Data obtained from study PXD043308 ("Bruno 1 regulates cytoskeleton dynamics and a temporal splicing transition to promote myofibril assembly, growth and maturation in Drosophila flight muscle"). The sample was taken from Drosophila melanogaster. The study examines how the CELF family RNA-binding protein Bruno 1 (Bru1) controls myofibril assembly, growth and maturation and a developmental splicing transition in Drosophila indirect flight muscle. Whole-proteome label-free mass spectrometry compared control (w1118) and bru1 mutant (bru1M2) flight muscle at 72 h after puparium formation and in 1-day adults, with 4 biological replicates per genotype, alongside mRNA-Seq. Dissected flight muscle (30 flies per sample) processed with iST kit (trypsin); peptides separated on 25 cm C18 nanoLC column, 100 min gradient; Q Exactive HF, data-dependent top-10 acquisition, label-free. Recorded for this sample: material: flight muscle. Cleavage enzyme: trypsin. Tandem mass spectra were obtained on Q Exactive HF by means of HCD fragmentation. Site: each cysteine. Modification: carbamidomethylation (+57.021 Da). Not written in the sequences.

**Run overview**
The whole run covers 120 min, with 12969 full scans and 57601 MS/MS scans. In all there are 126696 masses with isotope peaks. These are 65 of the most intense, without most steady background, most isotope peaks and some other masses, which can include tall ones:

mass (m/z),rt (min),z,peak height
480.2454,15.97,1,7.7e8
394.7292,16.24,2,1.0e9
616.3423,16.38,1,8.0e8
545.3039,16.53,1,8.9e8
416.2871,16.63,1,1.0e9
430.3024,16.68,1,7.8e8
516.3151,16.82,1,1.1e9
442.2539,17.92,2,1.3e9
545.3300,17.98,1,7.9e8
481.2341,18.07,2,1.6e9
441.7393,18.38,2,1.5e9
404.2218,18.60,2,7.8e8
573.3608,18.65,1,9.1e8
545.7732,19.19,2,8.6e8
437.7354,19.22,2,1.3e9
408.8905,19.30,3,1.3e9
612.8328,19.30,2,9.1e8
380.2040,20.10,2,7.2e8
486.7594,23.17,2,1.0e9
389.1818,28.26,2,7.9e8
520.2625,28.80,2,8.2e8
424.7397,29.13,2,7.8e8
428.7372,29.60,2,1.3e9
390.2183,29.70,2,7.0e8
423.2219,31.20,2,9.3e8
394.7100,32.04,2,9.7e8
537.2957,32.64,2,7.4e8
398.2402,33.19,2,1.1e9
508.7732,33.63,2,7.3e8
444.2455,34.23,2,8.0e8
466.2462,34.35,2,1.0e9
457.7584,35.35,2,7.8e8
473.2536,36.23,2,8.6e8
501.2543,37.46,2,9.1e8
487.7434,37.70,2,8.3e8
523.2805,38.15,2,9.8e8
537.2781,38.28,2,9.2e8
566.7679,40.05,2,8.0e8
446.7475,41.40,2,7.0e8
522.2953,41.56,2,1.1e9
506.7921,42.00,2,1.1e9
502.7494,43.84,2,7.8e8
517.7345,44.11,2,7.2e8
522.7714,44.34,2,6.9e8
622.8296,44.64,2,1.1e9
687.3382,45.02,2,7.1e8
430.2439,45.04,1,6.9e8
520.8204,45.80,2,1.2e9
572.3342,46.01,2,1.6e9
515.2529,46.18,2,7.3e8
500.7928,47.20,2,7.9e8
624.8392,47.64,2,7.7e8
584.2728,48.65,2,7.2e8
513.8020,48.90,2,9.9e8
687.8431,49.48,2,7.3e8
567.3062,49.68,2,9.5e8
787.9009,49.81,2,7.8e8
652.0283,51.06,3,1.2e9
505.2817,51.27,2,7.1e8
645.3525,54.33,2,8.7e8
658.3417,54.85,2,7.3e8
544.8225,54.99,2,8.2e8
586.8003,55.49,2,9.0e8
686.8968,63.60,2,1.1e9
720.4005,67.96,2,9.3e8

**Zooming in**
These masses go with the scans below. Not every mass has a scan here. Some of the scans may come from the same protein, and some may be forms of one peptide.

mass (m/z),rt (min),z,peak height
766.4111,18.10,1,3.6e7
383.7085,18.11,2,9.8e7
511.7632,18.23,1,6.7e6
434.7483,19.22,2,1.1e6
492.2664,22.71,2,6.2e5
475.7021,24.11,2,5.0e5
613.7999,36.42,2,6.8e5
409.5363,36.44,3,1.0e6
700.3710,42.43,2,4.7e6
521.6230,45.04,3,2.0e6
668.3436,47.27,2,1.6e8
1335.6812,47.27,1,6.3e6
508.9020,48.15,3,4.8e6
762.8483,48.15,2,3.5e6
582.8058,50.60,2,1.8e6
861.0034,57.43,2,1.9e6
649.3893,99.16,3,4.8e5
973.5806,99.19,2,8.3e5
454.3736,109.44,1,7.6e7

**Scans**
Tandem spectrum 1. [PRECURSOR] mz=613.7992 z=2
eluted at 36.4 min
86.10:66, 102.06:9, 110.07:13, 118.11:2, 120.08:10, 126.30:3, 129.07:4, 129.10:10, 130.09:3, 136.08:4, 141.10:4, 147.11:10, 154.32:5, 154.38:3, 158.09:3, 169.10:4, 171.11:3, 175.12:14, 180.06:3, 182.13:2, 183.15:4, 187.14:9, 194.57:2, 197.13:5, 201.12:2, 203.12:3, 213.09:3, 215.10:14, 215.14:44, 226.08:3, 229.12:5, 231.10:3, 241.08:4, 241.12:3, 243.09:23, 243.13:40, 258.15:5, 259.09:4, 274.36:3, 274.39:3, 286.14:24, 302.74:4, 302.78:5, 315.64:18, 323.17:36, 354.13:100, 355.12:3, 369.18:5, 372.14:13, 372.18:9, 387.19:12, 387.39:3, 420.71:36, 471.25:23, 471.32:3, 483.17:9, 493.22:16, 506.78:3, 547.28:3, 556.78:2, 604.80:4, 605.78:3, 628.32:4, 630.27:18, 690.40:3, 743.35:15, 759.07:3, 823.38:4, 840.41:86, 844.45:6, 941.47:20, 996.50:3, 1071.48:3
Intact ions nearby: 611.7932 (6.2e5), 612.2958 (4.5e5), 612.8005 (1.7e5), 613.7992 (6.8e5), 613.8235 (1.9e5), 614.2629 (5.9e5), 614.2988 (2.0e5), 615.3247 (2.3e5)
Peak assignments: 86.10 -> imm L/I; 110.07 -> imm H; 158.09 -> y1-NH3; 171.11 -> GL internal; 175.12 -> y1; 187.14 -> LT-CO internal; 197.13 -> LT-H2O internal; 215.14 -> LT internal; 258.15 -> a3; 286.14 -> b3; 315.64 -> y5++; 369.18 -> b4-H2O; 372.18 -> y6++; 387.19 -> b4; 420.71 -> y7++; 493.22 -> y4; 547.28 -> y10-H2O++; 604.80 -> parent-H2O++; 630.27 -> y5; 743.35 -> y6; 823.38 -> y7-NH3; 840.41 -> y7; 941.47 -> y8
Best match: DGLTPLHCASR, probability 99%
Protein: Ankyrin (Ank, Q24241)

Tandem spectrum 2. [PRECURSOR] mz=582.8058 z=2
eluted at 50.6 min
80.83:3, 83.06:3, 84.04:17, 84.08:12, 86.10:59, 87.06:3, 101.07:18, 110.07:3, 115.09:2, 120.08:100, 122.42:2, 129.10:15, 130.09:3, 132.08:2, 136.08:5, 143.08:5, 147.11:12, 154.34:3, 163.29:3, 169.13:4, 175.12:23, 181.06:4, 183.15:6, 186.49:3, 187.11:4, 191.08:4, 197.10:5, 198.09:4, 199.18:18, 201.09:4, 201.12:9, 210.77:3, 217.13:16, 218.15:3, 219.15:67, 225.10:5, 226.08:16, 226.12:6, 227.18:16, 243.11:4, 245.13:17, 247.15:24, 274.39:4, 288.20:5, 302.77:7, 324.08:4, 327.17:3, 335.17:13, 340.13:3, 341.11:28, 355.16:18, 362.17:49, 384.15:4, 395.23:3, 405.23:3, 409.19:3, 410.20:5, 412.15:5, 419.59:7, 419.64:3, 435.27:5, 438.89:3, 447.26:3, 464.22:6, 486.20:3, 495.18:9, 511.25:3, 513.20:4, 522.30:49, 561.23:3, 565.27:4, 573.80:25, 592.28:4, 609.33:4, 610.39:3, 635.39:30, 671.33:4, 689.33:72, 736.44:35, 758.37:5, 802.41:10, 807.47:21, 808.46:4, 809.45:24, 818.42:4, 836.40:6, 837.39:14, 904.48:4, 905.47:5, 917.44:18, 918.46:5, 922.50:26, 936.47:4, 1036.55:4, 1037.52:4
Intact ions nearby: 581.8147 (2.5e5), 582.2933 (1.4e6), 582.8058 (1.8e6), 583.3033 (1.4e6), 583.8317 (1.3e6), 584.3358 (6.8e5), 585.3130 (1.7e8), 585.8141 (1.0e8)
Peak assignments: 84.04 -> imm Q-NH3; 86.10 -> imm L/I; 87.06 -> imm N; 101.07 -> a1; 120.08 -> imm F; 175.12 -> y1; 201.12 -> IS internal; 225.10 -> b2-H2O; 226.08 -> b2-NH3; 243.11 -> b2; 288.20 -> y2; 340.13 -> b3-H2O; 341.11 -> b3-NH3; 395.23 -> y7-H2O++; 412.15 -> b4-NH3; 435.27 -> y3; 522.30 -> y4; 573.80 -> parent-H2O++; 635.39 -> y5; 736.44 -> y6; 807.47 -> y7; 905.47 -> y8-NH3; 922.50 -> y8; 1036.55 -> y9
Best match: QNDATISFLR, probability 99%
Protein: Ankyrin (Ank, Q24241)
Probably mixed in: FVDLPGAEMGK/2 at m/z 582.29, with 147.11 -> y1; 247.15 -> b2; 335.17 -> y3; 362.17 -> b3; 464.22 -> y4; 592.28 -> y6; 689.33 -> y7; 802.41 -> y8; 917.44 -> y9

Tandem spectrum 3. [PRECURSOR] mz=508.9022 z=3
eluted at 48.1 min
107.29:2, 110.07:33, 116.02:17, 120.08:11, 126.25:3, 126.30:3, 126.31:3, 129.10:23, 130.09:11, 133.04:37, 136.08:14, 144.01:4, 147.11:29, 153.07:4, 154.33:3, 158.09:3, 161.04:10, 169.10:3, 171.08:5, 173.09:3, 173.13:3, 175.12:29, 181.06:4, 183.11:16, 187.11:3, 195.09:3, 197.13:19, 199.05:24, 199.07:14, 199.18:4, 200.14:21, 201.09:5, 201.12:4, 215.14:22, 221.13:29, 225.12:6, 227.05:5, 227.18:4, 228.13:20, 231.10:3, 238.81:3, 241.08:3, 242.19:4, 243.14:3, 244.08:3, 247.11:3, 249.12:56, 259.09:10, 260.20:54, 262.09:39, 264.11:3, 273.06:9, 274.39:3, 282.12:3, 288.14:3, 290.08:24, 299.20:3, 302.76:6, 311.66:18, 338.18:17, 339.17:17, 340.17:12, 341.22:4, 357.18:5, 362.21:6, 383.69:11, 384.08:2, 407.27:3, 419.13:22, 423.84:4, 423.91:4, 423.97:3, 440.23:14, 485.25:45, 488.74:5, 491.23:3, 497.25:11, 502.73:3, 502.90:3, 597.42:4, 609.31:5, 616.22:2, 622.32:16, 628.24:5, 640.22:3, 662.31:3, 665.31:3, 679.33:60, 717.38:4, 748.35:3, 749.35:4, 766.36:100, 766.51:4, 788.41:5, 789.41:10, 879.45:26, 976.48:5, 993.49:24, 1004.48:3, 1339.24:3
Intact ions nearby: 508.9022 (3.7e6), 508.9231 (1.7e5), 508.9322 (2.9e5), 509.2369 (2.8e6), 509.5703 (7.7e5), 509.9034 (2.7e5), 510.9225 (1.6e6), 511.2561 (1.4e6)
Peak assignments: 110.07 -> imm H; 120.08 -> imm F; 133.04 -> a1; 136.08 -> imm Y; 158.09 -> y1-NH3; 173.13 -> LS-CO internal; 175.12 -> y1; 183.11 -> LS-H2O internal; 195.09 -> GH internal; 200.14 -> LN-CO internal; 201.12 -> LS internal; 215.14 -> EL-CO internal; 225.12 -> EL-H2O internal; 228.13 -> LN internal; 231.10 -> EE-CO internal; 241.08 -> EE-H2O internal; 243.14 -> EL internal; 259.09 -> EE internal; 262.09 -> a2; 264.11 -> SGH-H2O internal; 282.12 -> SGH internal; 290.08 -> b2; 311.66 -> y4++; 338.18 -> y2; 339.17 -> ELN-H2O internal; 340.17 -> y5++; 341.22 -> LNL internal; 357.18 -> ELN internal; 383.69 -> y6++; 419.13 -> b3; 440.23 -> y7++; 485.25 -> y3; 488.74 -> y8-NH3++; 497.25 -> y8++; 502.90 -> parent-H2O+++; 609.31 -> y10-H2O++; 622.32 -> y4; 628.24 -> b5-H2O; 662.31 -> y5-NH3; 679.33 -> y5; 748.35 -> y6-H2O; 749.35 -> y6-NH3; 766.36 -> y6; 879.45 -> y7; 993.49 -> y8
Best match: CEELNLSGHFYR, probability 99%
Protein: Large ribosomal subunit protein uL13 (RpL13A, Q9VNE9)

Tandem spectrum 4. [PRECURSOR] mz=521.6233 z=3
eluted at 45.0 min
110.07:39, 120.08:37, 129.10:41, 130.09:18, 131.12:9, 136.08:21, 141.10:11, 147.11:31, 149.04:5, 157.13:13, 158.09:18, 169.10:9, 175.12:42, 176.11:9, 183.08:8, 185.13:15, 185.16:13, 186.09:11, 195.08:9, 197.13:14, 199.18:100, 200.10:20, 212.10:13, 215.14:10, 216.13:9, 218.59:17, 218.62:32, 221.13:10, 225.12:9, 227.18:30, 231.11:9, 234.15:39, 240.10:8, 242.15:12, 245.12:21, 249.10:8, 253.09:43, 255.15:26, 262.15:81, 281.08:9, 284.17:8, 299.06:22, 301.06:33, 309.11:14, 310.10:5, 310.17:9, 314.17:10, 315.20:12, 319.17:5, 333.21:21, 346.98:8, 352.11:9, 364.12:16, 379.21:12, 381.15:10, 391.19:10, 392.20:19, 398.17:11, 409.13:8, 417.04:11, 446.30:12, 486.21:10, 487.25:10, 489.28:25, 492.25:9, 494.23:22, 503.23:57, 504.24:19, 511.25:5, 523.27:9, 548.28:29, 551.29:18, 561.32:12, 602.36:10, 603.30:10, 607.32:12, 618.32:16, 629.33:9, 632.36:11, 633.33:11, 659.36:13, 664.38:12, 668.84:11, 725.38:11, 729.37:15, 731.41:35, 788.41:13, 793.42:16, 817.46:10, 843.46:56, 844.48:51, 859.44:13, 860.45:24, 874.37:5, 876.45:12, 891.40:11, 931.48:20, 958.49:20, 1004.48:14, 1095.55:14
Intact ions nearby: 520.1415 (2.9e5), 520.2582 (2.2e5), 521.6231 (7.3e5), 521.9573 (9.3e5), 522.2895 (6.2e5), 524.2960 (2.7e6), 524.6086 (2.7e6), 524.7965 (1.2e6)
Peak assignments: 110.07 -> imm H; 129.10 -> y1-H2O; 130.09 -> y1-NH3; 147.11 -> y1; 199.18 -> a2; 215.14 -> y4-NH3++; 216.13 -> y2-H2O; 227.18 -> b2; 234.15 -> y2; 315.20 -> y3-H2O; 333.21 -> y3; 379.21 -> LQH internal; 398.17 -> DPNA internal; 446.30 -> y4; 494.23 -> LQHD internal; 511.25 -> PNADI internal; 548.28 -> y10++; 561.32 -> y5; 603.30 -> y11-H2O++; 607.32 -> b11-NH3++; 632.36 -> y6; 668.84 -> y12++; 729.37 -> y7-NH3; 817.46 -> b7; 843.46 -> y8; 958.49 -> y9; 1095.55 -> y10
Best match: LLLQHDPNADIVSK, probability 99%
Protein: Ankyrin (Ank, Q24241)

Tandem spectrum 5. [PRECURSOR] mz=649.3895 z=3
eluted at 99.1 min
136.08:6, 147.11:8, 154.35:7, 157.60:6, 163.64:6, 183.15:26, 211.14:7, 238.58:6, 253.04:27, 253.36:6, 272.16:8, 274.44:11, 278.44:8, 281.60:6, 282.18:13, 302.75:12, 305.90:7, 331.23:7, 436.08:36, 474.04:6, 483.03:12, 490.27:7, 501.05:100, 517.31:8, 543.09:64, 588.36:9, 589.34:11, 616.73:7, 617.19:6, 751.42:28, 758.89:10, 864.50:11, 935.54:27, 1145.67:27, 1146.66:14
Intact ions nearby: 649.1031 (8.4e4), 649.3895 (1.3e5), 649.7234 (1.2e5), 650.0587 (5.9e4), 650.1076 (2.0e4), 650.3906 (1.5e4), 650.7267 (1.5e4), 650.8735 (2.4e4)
Peak assignments: 136.08 -> imm Y; 147.11 -> y1; 272.16 -> b3; 282.18 -> PIA internal; 331.23 -> y3; 490.27 -> b5; 517.31 -> y4; 588.36 -> y5; 589.34 -> b6; 751.42 -> y6; 864.50 -> y7; 935.54 -> y8; 1145.67 -> y10
Best match: TGLFAVVLPIALYAWALK, probability 99%
Protein: NADH dehydrogenase [ubiquinone] 1 beta subcomplex subunit 4 (ND-B15, Q6IDF5)

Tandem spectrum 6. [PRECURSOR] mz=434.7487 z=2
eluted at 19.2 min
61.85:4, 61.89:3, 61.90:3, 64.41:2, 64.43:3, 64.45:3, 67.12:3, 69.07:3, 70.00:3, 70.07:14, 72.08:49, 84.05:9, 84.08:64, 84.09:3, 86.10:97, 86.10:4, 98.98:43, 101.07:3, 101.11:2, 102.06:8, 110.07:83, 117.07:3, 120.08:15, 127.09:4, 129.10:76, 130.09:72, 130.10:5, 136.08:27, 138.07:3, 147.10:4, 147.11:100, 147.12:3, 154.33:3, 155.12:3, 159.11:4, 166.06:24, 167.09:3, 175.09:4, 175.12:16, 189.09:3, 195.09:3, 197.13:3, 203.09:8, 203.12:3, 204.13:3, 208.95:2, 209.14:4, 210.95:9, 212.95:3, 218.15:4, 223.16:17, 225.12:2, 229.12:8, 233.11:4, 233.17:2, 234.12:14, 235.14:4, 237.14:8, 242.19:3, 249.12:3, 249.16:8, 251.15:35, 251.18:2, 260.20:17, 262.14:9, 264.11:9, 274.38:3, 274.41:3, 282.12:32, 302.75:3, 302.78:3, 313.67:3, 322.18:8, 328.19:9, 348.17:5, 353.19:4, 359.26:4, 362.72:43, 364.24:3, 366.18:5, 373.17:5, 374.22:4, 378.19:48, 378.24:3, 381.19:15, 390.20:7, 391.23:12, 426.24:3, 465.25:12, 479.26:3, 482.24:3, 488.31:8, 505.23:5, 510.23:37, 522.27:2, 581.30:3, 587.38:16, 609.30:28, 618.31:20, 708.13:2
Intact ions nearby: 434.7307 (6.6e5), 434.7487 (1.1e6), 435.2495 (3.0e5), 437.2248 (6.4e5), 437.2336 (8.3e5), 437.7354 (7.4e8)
Peak assignments: 72.08 -> imm V; 84.05 -> imm E-H2O; 84.08 -> imm K-NH3; 86.10 -> imm L/I; 101.11 -> imm K; 102.06 -> imm E; 110.07 -> imm H; 117.07 -> a2; 129.10 -> y1-H2O; 130.09 -> y1-NH3; 147.11 -> y1; 209.14 -> HV-CO internal; 229.12 -> VE internal; 237.14 -> HV internal; 242.19 -> y2-H2O; 260.20 -> y2; 264.11 -> b3-H2O; 282.12 -> b3; 328.19 -> VEV internal; 348.17 -> HVE-H2O internal; 353.19 -> a4; 359.26 -> y3; 362.72 -> y6++; 366.18 -> HVE internal; 381.19 -> b4; 391.23 -> y7++; 426.24 -> parent-NH3++; 465.25 -> HVEV internal; 482.24 -> a5; 488.31 -> y4; 510.23 -> b5; 581.30 -> a6; 587.38 -> y5; 609.30 -> b6
Best match: SGHVEVIK, probability 99%
Protein: Ankyrin (Ank, Q24241)

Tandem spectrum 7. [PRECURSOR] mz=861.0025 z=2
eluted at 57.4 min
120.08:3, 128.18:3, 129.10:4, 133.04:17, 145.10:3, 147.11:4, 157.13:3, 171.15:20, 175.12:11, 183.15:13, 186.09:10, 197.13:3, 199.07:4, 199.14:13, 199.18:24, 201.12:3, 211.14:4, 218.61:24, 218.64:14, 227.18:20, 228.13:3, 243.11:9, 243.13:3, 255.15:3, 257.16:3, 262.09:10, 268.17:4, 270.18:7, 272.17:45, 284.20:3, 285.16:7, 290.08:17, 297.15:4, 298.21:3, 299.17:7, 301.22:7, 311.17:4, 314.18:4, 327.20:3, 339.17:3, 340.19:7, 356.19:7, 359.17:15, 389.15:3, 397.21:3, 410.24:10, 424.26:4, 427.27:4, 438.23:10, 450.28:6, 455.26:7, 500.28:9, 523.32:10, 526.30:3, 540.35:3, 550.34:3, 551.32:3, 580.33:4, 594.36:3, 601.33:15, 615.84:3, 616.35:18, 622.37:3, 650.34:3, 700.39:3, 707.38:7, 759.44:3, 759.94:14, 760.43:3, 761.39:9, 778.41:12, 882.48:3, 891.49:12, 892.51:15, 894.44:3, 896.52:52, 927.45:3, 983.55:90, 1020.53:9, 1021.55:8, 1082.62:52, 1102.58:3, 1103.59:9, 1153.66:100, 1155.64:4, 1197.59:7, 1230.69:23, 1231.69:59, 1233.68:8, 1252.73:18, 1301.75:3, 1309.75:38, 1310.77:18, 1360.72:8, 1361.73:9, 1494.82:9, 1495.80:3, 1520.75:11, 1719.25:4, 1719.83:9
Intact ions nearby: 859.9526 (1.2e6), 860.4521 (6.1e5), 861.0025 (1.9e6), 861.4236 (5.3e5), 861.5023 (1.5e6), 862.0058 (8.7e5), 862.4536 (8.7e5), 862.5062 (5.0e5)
Peak assignments: 171.15 -> VV-CO internal; 175.12 -> y1; 186.09 -> GQ internal; 197.13 -> PV internal; 199.14 -> VV internal; 199.18 -> a2; 201.12 -> VT internal; 227.18 -> b2; 228.13 -> GVA internal; 243.11 -> GQG internal; 255.15 -> y2-NH3; 270.18 -> VAV internal; 272.17 -> y2; 284.20 -> b3; 285.16 -> QGV internal; 299.17 -> LGQ internal; 327.20 -> GVAV internal; 356.19 -> LGQG internal; 500.28 -> y4; 550.34 -> b6-H2O; 551.32 -> b6-NH3; 601.33 -> y5; 700.39 -> y6; 896.52 -> y8; 983.55 -> y9; 1082.62 -> y10; 1153.66 -> y11; 1252.73 -> y12; 1309.75 -> y13; 1494.82 -> y15
Best match: LLGQGVAVSPVVTVEPR, probability 99%
Protein: Ankyrin (Ank, Q24241)

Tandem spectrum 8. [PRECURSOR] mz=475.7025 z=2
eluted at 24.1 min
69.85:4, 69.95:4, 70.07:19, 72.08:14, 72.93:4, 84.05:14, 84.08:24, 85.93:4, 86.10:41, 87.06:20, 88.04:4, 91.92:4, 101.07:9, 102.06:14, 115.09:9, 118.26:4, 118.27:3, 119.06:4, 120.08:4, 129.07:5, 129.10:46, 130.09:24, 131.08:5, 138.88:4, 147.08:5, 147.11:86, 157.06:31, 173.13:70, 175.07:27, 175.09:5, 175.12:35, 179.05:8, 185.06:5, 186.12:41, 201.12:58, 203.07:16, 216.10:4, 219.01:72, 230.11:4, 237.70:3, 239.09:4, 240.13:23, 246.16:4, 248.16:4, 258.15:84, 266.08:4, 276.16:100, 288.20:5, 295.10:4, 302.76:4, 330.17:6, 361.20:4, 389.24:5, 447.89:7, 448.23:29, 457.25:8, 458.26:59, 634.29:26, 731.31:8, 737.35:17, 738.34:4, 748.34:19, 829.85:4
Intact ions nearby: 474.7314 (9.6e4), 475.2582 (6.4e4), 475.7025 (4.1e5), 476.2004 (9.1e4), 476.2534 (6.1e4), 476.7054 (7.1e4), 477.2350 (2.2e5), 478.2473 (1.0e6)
Peak assignments: 84.05 -> imm E-H2O; 87.06 -> imm N; 88.04 -> imm D; 102.06 -> imm E; 175.07 -> a2; 175.12 -> y1; 185.06 -> b2-H2O; 203.07 -> b2; 361.20 -> y2; 448.23 -> y3; 634.29 -> y5; 731.31 -> y6-NH3; 748.34 -> y6
Best match: SDNGESWR, probability 90%
Protein: Ankyrin (Ank, Q24241)

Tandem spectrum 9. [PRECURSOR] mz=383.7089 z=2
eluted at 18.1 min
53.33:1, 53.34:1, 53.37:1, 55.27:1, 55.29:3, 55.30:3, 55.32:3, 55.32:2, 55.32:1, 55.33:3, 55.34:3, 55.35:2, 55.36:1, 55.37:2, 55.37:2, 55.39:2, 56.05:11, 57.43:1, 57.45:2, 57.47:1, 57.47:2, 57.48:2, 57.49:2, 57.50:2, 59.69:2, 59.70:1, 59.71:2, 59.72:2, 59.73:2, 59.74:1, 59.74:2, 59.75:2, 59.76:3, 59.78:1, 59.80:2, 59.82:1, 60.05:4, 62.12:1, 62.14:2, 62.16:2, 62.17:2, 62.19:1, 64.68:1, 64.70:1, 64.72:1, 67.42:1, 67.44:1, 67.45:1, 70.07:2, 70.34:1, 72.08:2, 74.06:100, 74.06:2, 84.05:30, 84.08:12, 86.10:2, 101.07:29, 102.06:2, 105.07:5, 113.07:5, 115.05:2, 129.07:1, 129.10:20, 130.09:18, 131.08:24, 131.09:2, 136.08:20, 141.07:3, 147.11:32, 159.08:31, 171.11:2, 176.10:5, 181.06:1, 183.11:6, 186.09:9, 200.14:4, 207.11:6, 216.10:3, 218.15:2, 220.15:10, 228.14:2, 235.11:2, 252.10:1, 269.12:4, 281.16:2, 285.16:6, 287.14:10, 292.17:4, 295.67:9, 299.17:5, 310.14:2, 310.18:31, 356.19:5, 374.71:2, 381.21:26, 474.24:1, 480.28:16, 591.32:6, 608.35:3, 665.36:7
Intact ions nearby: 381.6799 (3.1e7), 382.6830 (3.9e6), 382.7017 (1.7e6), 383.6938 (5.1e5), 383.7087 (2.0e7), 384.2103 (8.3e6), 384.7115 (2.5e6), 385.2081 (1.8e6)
Peak assignments: 72.08 -> imm V; 74.06 -> a1; 84.05 -> imm Q-NH3; 84.08 -> imm K-NH3; 101.07 -> imm Q; 129.10 -> y1-H2O; 130.09 -> y1-NH3; 131.08 -> a2; 131.09 -> y1-NH3 isotope; 136.08 -> imm Y; 141.07 -> b2-H2O; 147.11 -> y1; 159.08 -> b2; 171.11 -> VA internal; 186.09 -> GQ internal; 200.14 -> QV-CO internal; 207.11 -> AY-CO internal; 228.14 -> QV internal; 235.11 -> AY internal; 269.12 -> b3-H2O; 285.16 -> GQV internal; 287.14 -> b3; 292.17 -> y2-H2O; 299.17 -> QVA internal; 310.18 -> y2; 356.19 -> GQVA internal; 374.71 -> parent-H2O++; 381.21 -> y3; 480.28 -> y4; 591.32 -> y5-NH3; 665.36 -> y6
Best match: TGQVAYK, probability 99%
Protein: NADH dehydrogenase [ubiquinone] 1 beta subcomplex subunit 4 (ND-B15, Q6IDF5)

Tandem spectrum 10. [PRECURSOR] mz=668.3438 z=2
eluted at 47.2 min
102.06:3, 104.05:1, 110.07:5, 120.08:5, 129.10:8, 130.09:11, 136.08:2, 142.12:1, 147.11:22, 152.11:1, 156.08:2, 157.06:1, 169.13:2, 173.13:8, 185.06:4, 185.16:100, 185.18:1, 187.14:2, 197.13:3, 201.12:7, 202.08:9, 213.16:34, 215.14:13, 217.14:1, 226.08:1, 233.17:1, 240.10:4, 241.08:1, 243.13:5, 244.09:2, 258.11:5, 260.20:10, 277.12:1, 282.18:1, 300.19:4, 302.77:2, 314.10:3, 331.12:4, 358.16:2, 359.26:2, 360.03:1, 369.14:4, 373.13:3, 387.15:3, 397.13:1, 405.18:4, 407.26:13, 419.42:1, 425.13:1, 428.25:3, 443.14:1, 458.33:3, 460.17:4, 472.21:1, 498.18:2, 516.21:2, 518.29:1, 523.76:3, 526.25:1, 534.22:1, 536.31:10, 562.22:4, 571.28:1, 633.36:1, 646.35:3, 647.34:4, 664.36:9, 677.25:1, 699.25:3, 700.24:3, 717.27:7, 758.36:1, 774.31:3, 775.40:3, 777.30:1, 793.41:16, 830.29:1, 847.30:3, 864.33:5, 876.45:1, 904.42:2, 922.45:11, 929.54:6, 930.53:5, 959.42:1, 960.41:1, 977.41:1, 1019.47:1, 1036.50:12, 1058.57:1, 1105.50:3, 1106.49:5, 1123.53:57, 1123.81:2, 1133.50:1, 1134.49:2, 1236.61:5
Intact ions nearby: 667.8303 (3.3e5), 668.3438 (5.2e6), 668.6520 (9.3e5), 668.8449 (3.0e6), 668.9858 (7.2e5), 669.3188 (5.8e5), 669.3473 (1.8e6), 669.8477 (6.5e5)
Peak assignments: 102.06 -> imm E; 120.08 -> imm F; 129.10 -> y1-H2O; 130.09 -> y1-NH3; 147.11 -> y1; 173.13 -> LS-CO internal; 185.16 -> a2; 201.12 -> LS internal; 202.08 -> SN internal; 213.16 -> b2; 226.08 -> NE-H2O internal; 240.10 -> EQ-H2O internal; 244.09 -> NE internal; 258.11 -> EQ internal; 260.20 -> y2; 277.12 -> EF internal; 282.18 -> b3-H2O; 300.19 -> b3; 331.12 -> SNE internal; 373.13 -> NEE internal; 405.18 -> QEF internal; 407.26 -> y3; 460.17 -> SNEE internal; 518.29 -> y4-H2O; 526.25 -> b5-NH3; 534.22 -> EQEF internal; 536.31 -> y4; 646.35 -> y5-H2O; 647.34 -> y5-NH3; 664.36 -> y5; 775.40 -> y6-H2O; 793.41 -> y6; 922.45 -> y7; 1019.47 -> y8-NH3; 1036.50 -> y8; 1106.49 -> y9-NH3; 1123.53 -> y9; 1236.61 -> y10
Best match: VLSNEEQEFIK, probability 99%
Protein: NADH dehydrogenase [ubiquinone] 1 beta subcomplex subunit 4 (ND-B15, Q6IDF5)

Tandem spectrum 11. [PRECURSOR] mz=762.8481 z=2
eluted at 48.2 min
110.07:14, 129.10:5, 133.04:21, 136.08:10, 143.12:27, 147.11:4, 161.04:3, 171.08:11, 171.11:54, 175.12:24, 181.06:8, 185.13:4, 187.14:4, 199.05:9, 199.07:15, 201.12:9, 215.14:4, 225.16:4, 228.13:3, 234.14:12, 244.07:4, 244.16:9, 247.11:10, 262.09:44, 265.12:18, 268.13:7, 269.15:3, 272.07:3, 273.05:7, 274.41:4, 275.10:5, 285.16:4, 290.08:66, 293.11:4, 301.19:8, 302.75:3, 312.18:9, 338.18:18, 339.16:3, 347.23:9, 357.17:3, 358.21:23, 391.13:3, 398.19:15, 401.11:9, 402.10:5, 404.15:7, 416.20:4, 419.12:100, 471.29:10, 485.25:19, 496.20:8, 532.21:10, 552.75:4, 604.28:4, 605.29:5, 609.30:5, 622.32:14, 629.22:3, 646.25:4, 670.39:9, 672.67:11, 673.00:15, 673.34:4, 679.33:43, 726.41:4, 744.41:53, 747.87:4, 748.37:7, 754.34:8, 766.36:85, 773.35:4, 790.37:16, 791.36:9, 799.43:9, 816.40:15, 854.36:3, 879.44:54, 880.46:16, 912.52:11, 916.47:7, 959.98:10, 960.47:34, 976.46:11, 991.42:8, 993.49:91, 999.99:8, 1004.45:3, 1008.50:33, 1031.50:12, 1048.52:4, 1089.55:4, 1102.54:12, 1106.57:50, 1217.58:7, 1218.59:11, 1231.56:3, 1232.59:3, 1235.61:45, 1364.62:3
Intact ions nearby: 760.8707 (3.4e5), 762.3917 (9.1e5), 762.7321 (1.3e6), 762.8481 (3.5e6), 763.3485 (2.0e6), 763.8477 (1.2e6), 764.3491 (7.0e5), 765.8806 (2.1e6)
Same neutral mass as scan 3, at another charge and at about the same time. Recurring here: that scan's y1, y2, y3, y4, y5, y6, y7 and y8.
Peak assignments: 110.07 -> imm H; 133.04 -> a1; 136.08 -> imm Y; 175.12 -> y1; 201.12 -> LS internal; 228.13 -> LN internal; 262.09 -> a2; 272.07 -> b2-H2O; 290.08 -> b2; 338.18 -> y2; 339.16 -> ELN-H2O internal; 357.17 -> ELN internal; 391.13 -> a3; 401.11 -> b3-H2O; 419.12 -> b3; 485.25 -> y3; 532.21 -> b4; 605.29 -> y4-NH3; 609.30 -> y10-H2O++; 622.32 -> y4; 629.22 -> b5-NH3; 646.25 -> b5; 679.33 -> y5; 754.34 -> parent-NH3++; 766.36 -> y6; 879.44 -> y7; 976.46 -> y8-NH3; 993.49 -> y8; 1089.55 -> y9-NH3; 1106.57 -> y9; 1218.59 -> y10-NH3; 1235.61 -> y10
Best match: CEELNLSGHFYR, probability 99%
Protein: Large ribosomal subunit protein uL13 (RpL13A, Q9VNE9)

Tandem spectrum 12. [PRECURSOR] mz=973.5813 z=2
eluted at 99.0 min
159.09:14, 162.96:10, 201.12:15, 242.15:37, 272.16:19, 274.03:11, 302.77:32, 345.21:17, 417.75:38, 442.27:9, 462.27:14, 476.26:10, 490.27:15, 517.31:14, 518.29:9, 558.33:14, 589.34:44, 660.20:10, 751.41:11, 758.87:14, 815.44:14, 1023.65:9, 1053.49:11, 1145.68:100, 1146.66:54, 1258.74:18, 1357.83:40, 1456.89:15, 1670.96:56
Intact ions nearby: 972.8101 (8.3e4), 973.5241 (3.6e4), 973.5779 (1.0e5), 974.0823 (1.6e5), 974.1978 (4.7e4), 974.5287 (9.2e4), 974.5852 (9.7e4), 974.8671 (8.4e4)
Same neutral mass as scan 5, at another charge and at about the same time. Recurring here: scan 5's b3, b5, b6, y4, y6 and y10.
Peak assignments: 159.09 -> imm W; 272.16 -> b3; 462.27 -> a5; 490.27 -> b5; 517.31 -> y4; 558.33 -> PIALY internal; 589.34 -> b6; 751.41 -> y6; 1145.68 -> y10; 1258.74 -> y11; 1357.83 -> y12; 1456.89 -> y13
Best match: TGLFAVVLPIALYAWALK, probability 90%
Protein: NADH dehydrogenase [ubiquinone] 1 beta subcomplex subunit 4 (ND-B15, Q6IDF5)

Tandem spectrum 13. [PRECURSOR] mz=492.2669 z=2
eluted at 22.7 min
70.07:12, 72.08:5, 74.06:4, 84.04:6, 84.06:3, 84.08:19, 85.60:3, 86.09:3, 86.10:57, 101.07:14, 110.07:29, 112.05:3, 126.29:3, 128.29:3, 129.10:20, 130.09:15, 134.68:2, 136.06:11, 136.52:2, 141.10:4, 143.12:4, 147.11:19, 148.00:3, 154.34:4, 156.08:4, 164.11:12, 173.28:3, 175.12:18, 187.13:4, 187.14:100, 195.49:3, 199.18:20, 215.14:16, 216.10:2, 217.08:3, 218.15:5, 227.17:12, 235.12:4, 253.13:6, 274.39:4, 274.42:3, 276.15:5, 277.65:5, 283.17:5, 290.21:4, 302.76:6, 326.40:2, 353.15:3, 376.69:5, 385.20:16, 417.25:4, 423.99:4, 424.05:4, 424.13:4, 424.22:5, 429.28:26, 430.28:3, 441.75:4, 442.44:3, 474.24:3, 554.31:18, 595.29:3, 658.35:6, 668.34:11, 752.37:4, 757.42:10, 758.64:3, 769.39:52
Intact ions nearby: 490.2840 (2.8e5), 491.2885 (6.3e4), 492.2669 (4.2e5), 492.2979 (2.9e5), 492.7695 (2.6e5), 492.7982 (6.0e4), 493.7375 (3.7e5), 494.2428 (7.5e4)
Peak assignments: 74.06 -> a1; 84.04 -> imm E-H2O; 86.10 -> imm L/I; 110.07 -> imm H; 175.12 -> y1; 187.14 -> a2; 215.14 -> b2; 216.10 -> TN internal; 277.65 -> y4++; 376.69 -> y6-NH3++; 385.20 -> y6++; 417.25 -> y3; 441.75 -> y7++; 554.31 -> y4; 668.34 -> y5; 752.37 -> y6-NH3; 769.39 -> y6
Best match: TITNHLER, probability 99%
Protein: Ankyrin (Ank, Q24241)

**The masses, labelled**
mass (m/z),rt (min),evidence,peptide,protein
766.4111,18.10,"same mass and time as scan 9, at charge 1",TGQVAYK,ND-B15
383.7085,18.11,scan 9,TGQVAYK,ND-B15
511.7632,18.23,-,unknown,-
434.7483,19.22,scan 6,SGHVEVIK,Ank
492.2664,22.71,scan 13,TITNHLER,Ank
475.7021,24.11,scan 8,SDNGESWR,Ank
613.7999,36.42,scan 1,DGLTPLHCASR,Ank
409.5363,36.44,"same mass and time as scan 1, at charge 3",DGLTPLHCASR,Ank
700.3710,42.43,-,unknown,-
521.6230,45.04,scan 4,LLLQHDPNADIVSK,Ank
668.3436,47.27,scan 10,VLSNEEQEFIK,ND-B15
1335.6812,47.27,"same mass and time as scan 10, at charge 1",VLSNEEQEFIK,ND-B15
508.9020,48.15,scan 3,CEELNLSGHFYR,RpL13A
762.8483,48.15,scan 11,CEELNLSGHFYR,RpL13A
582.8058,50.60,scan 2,QNDATISFLR,Ank
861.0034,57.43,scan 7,LLGQGVAVSPVVTVEPR,Ank
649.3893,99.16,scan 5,TGLFAVVLPIALYAWALK,ND-B15
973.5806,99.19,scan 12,TGLFAVVLPIALYAWALK,ND-B15
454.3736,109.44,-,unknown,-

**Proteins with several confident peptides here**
- Scans 1, 2, 4, 6, 7, 8 and 13: 7 peptides of Ankyrin (Ank, Q24241). These scans cover residues 35-44, 219-232, 299-317, 1030-1037, 1131-1147 and 1382-1389 of its 1549 residues.
- Scans 5, 9, 10 and 12: 3 peptides of NADH dehydrogenase [ubiquinone] 1 beta subcomplex subunit 4 (ND-B15, Q6IDF5). These scans cover residues 2-12, 71-88 and 100-106 of its 113 residues.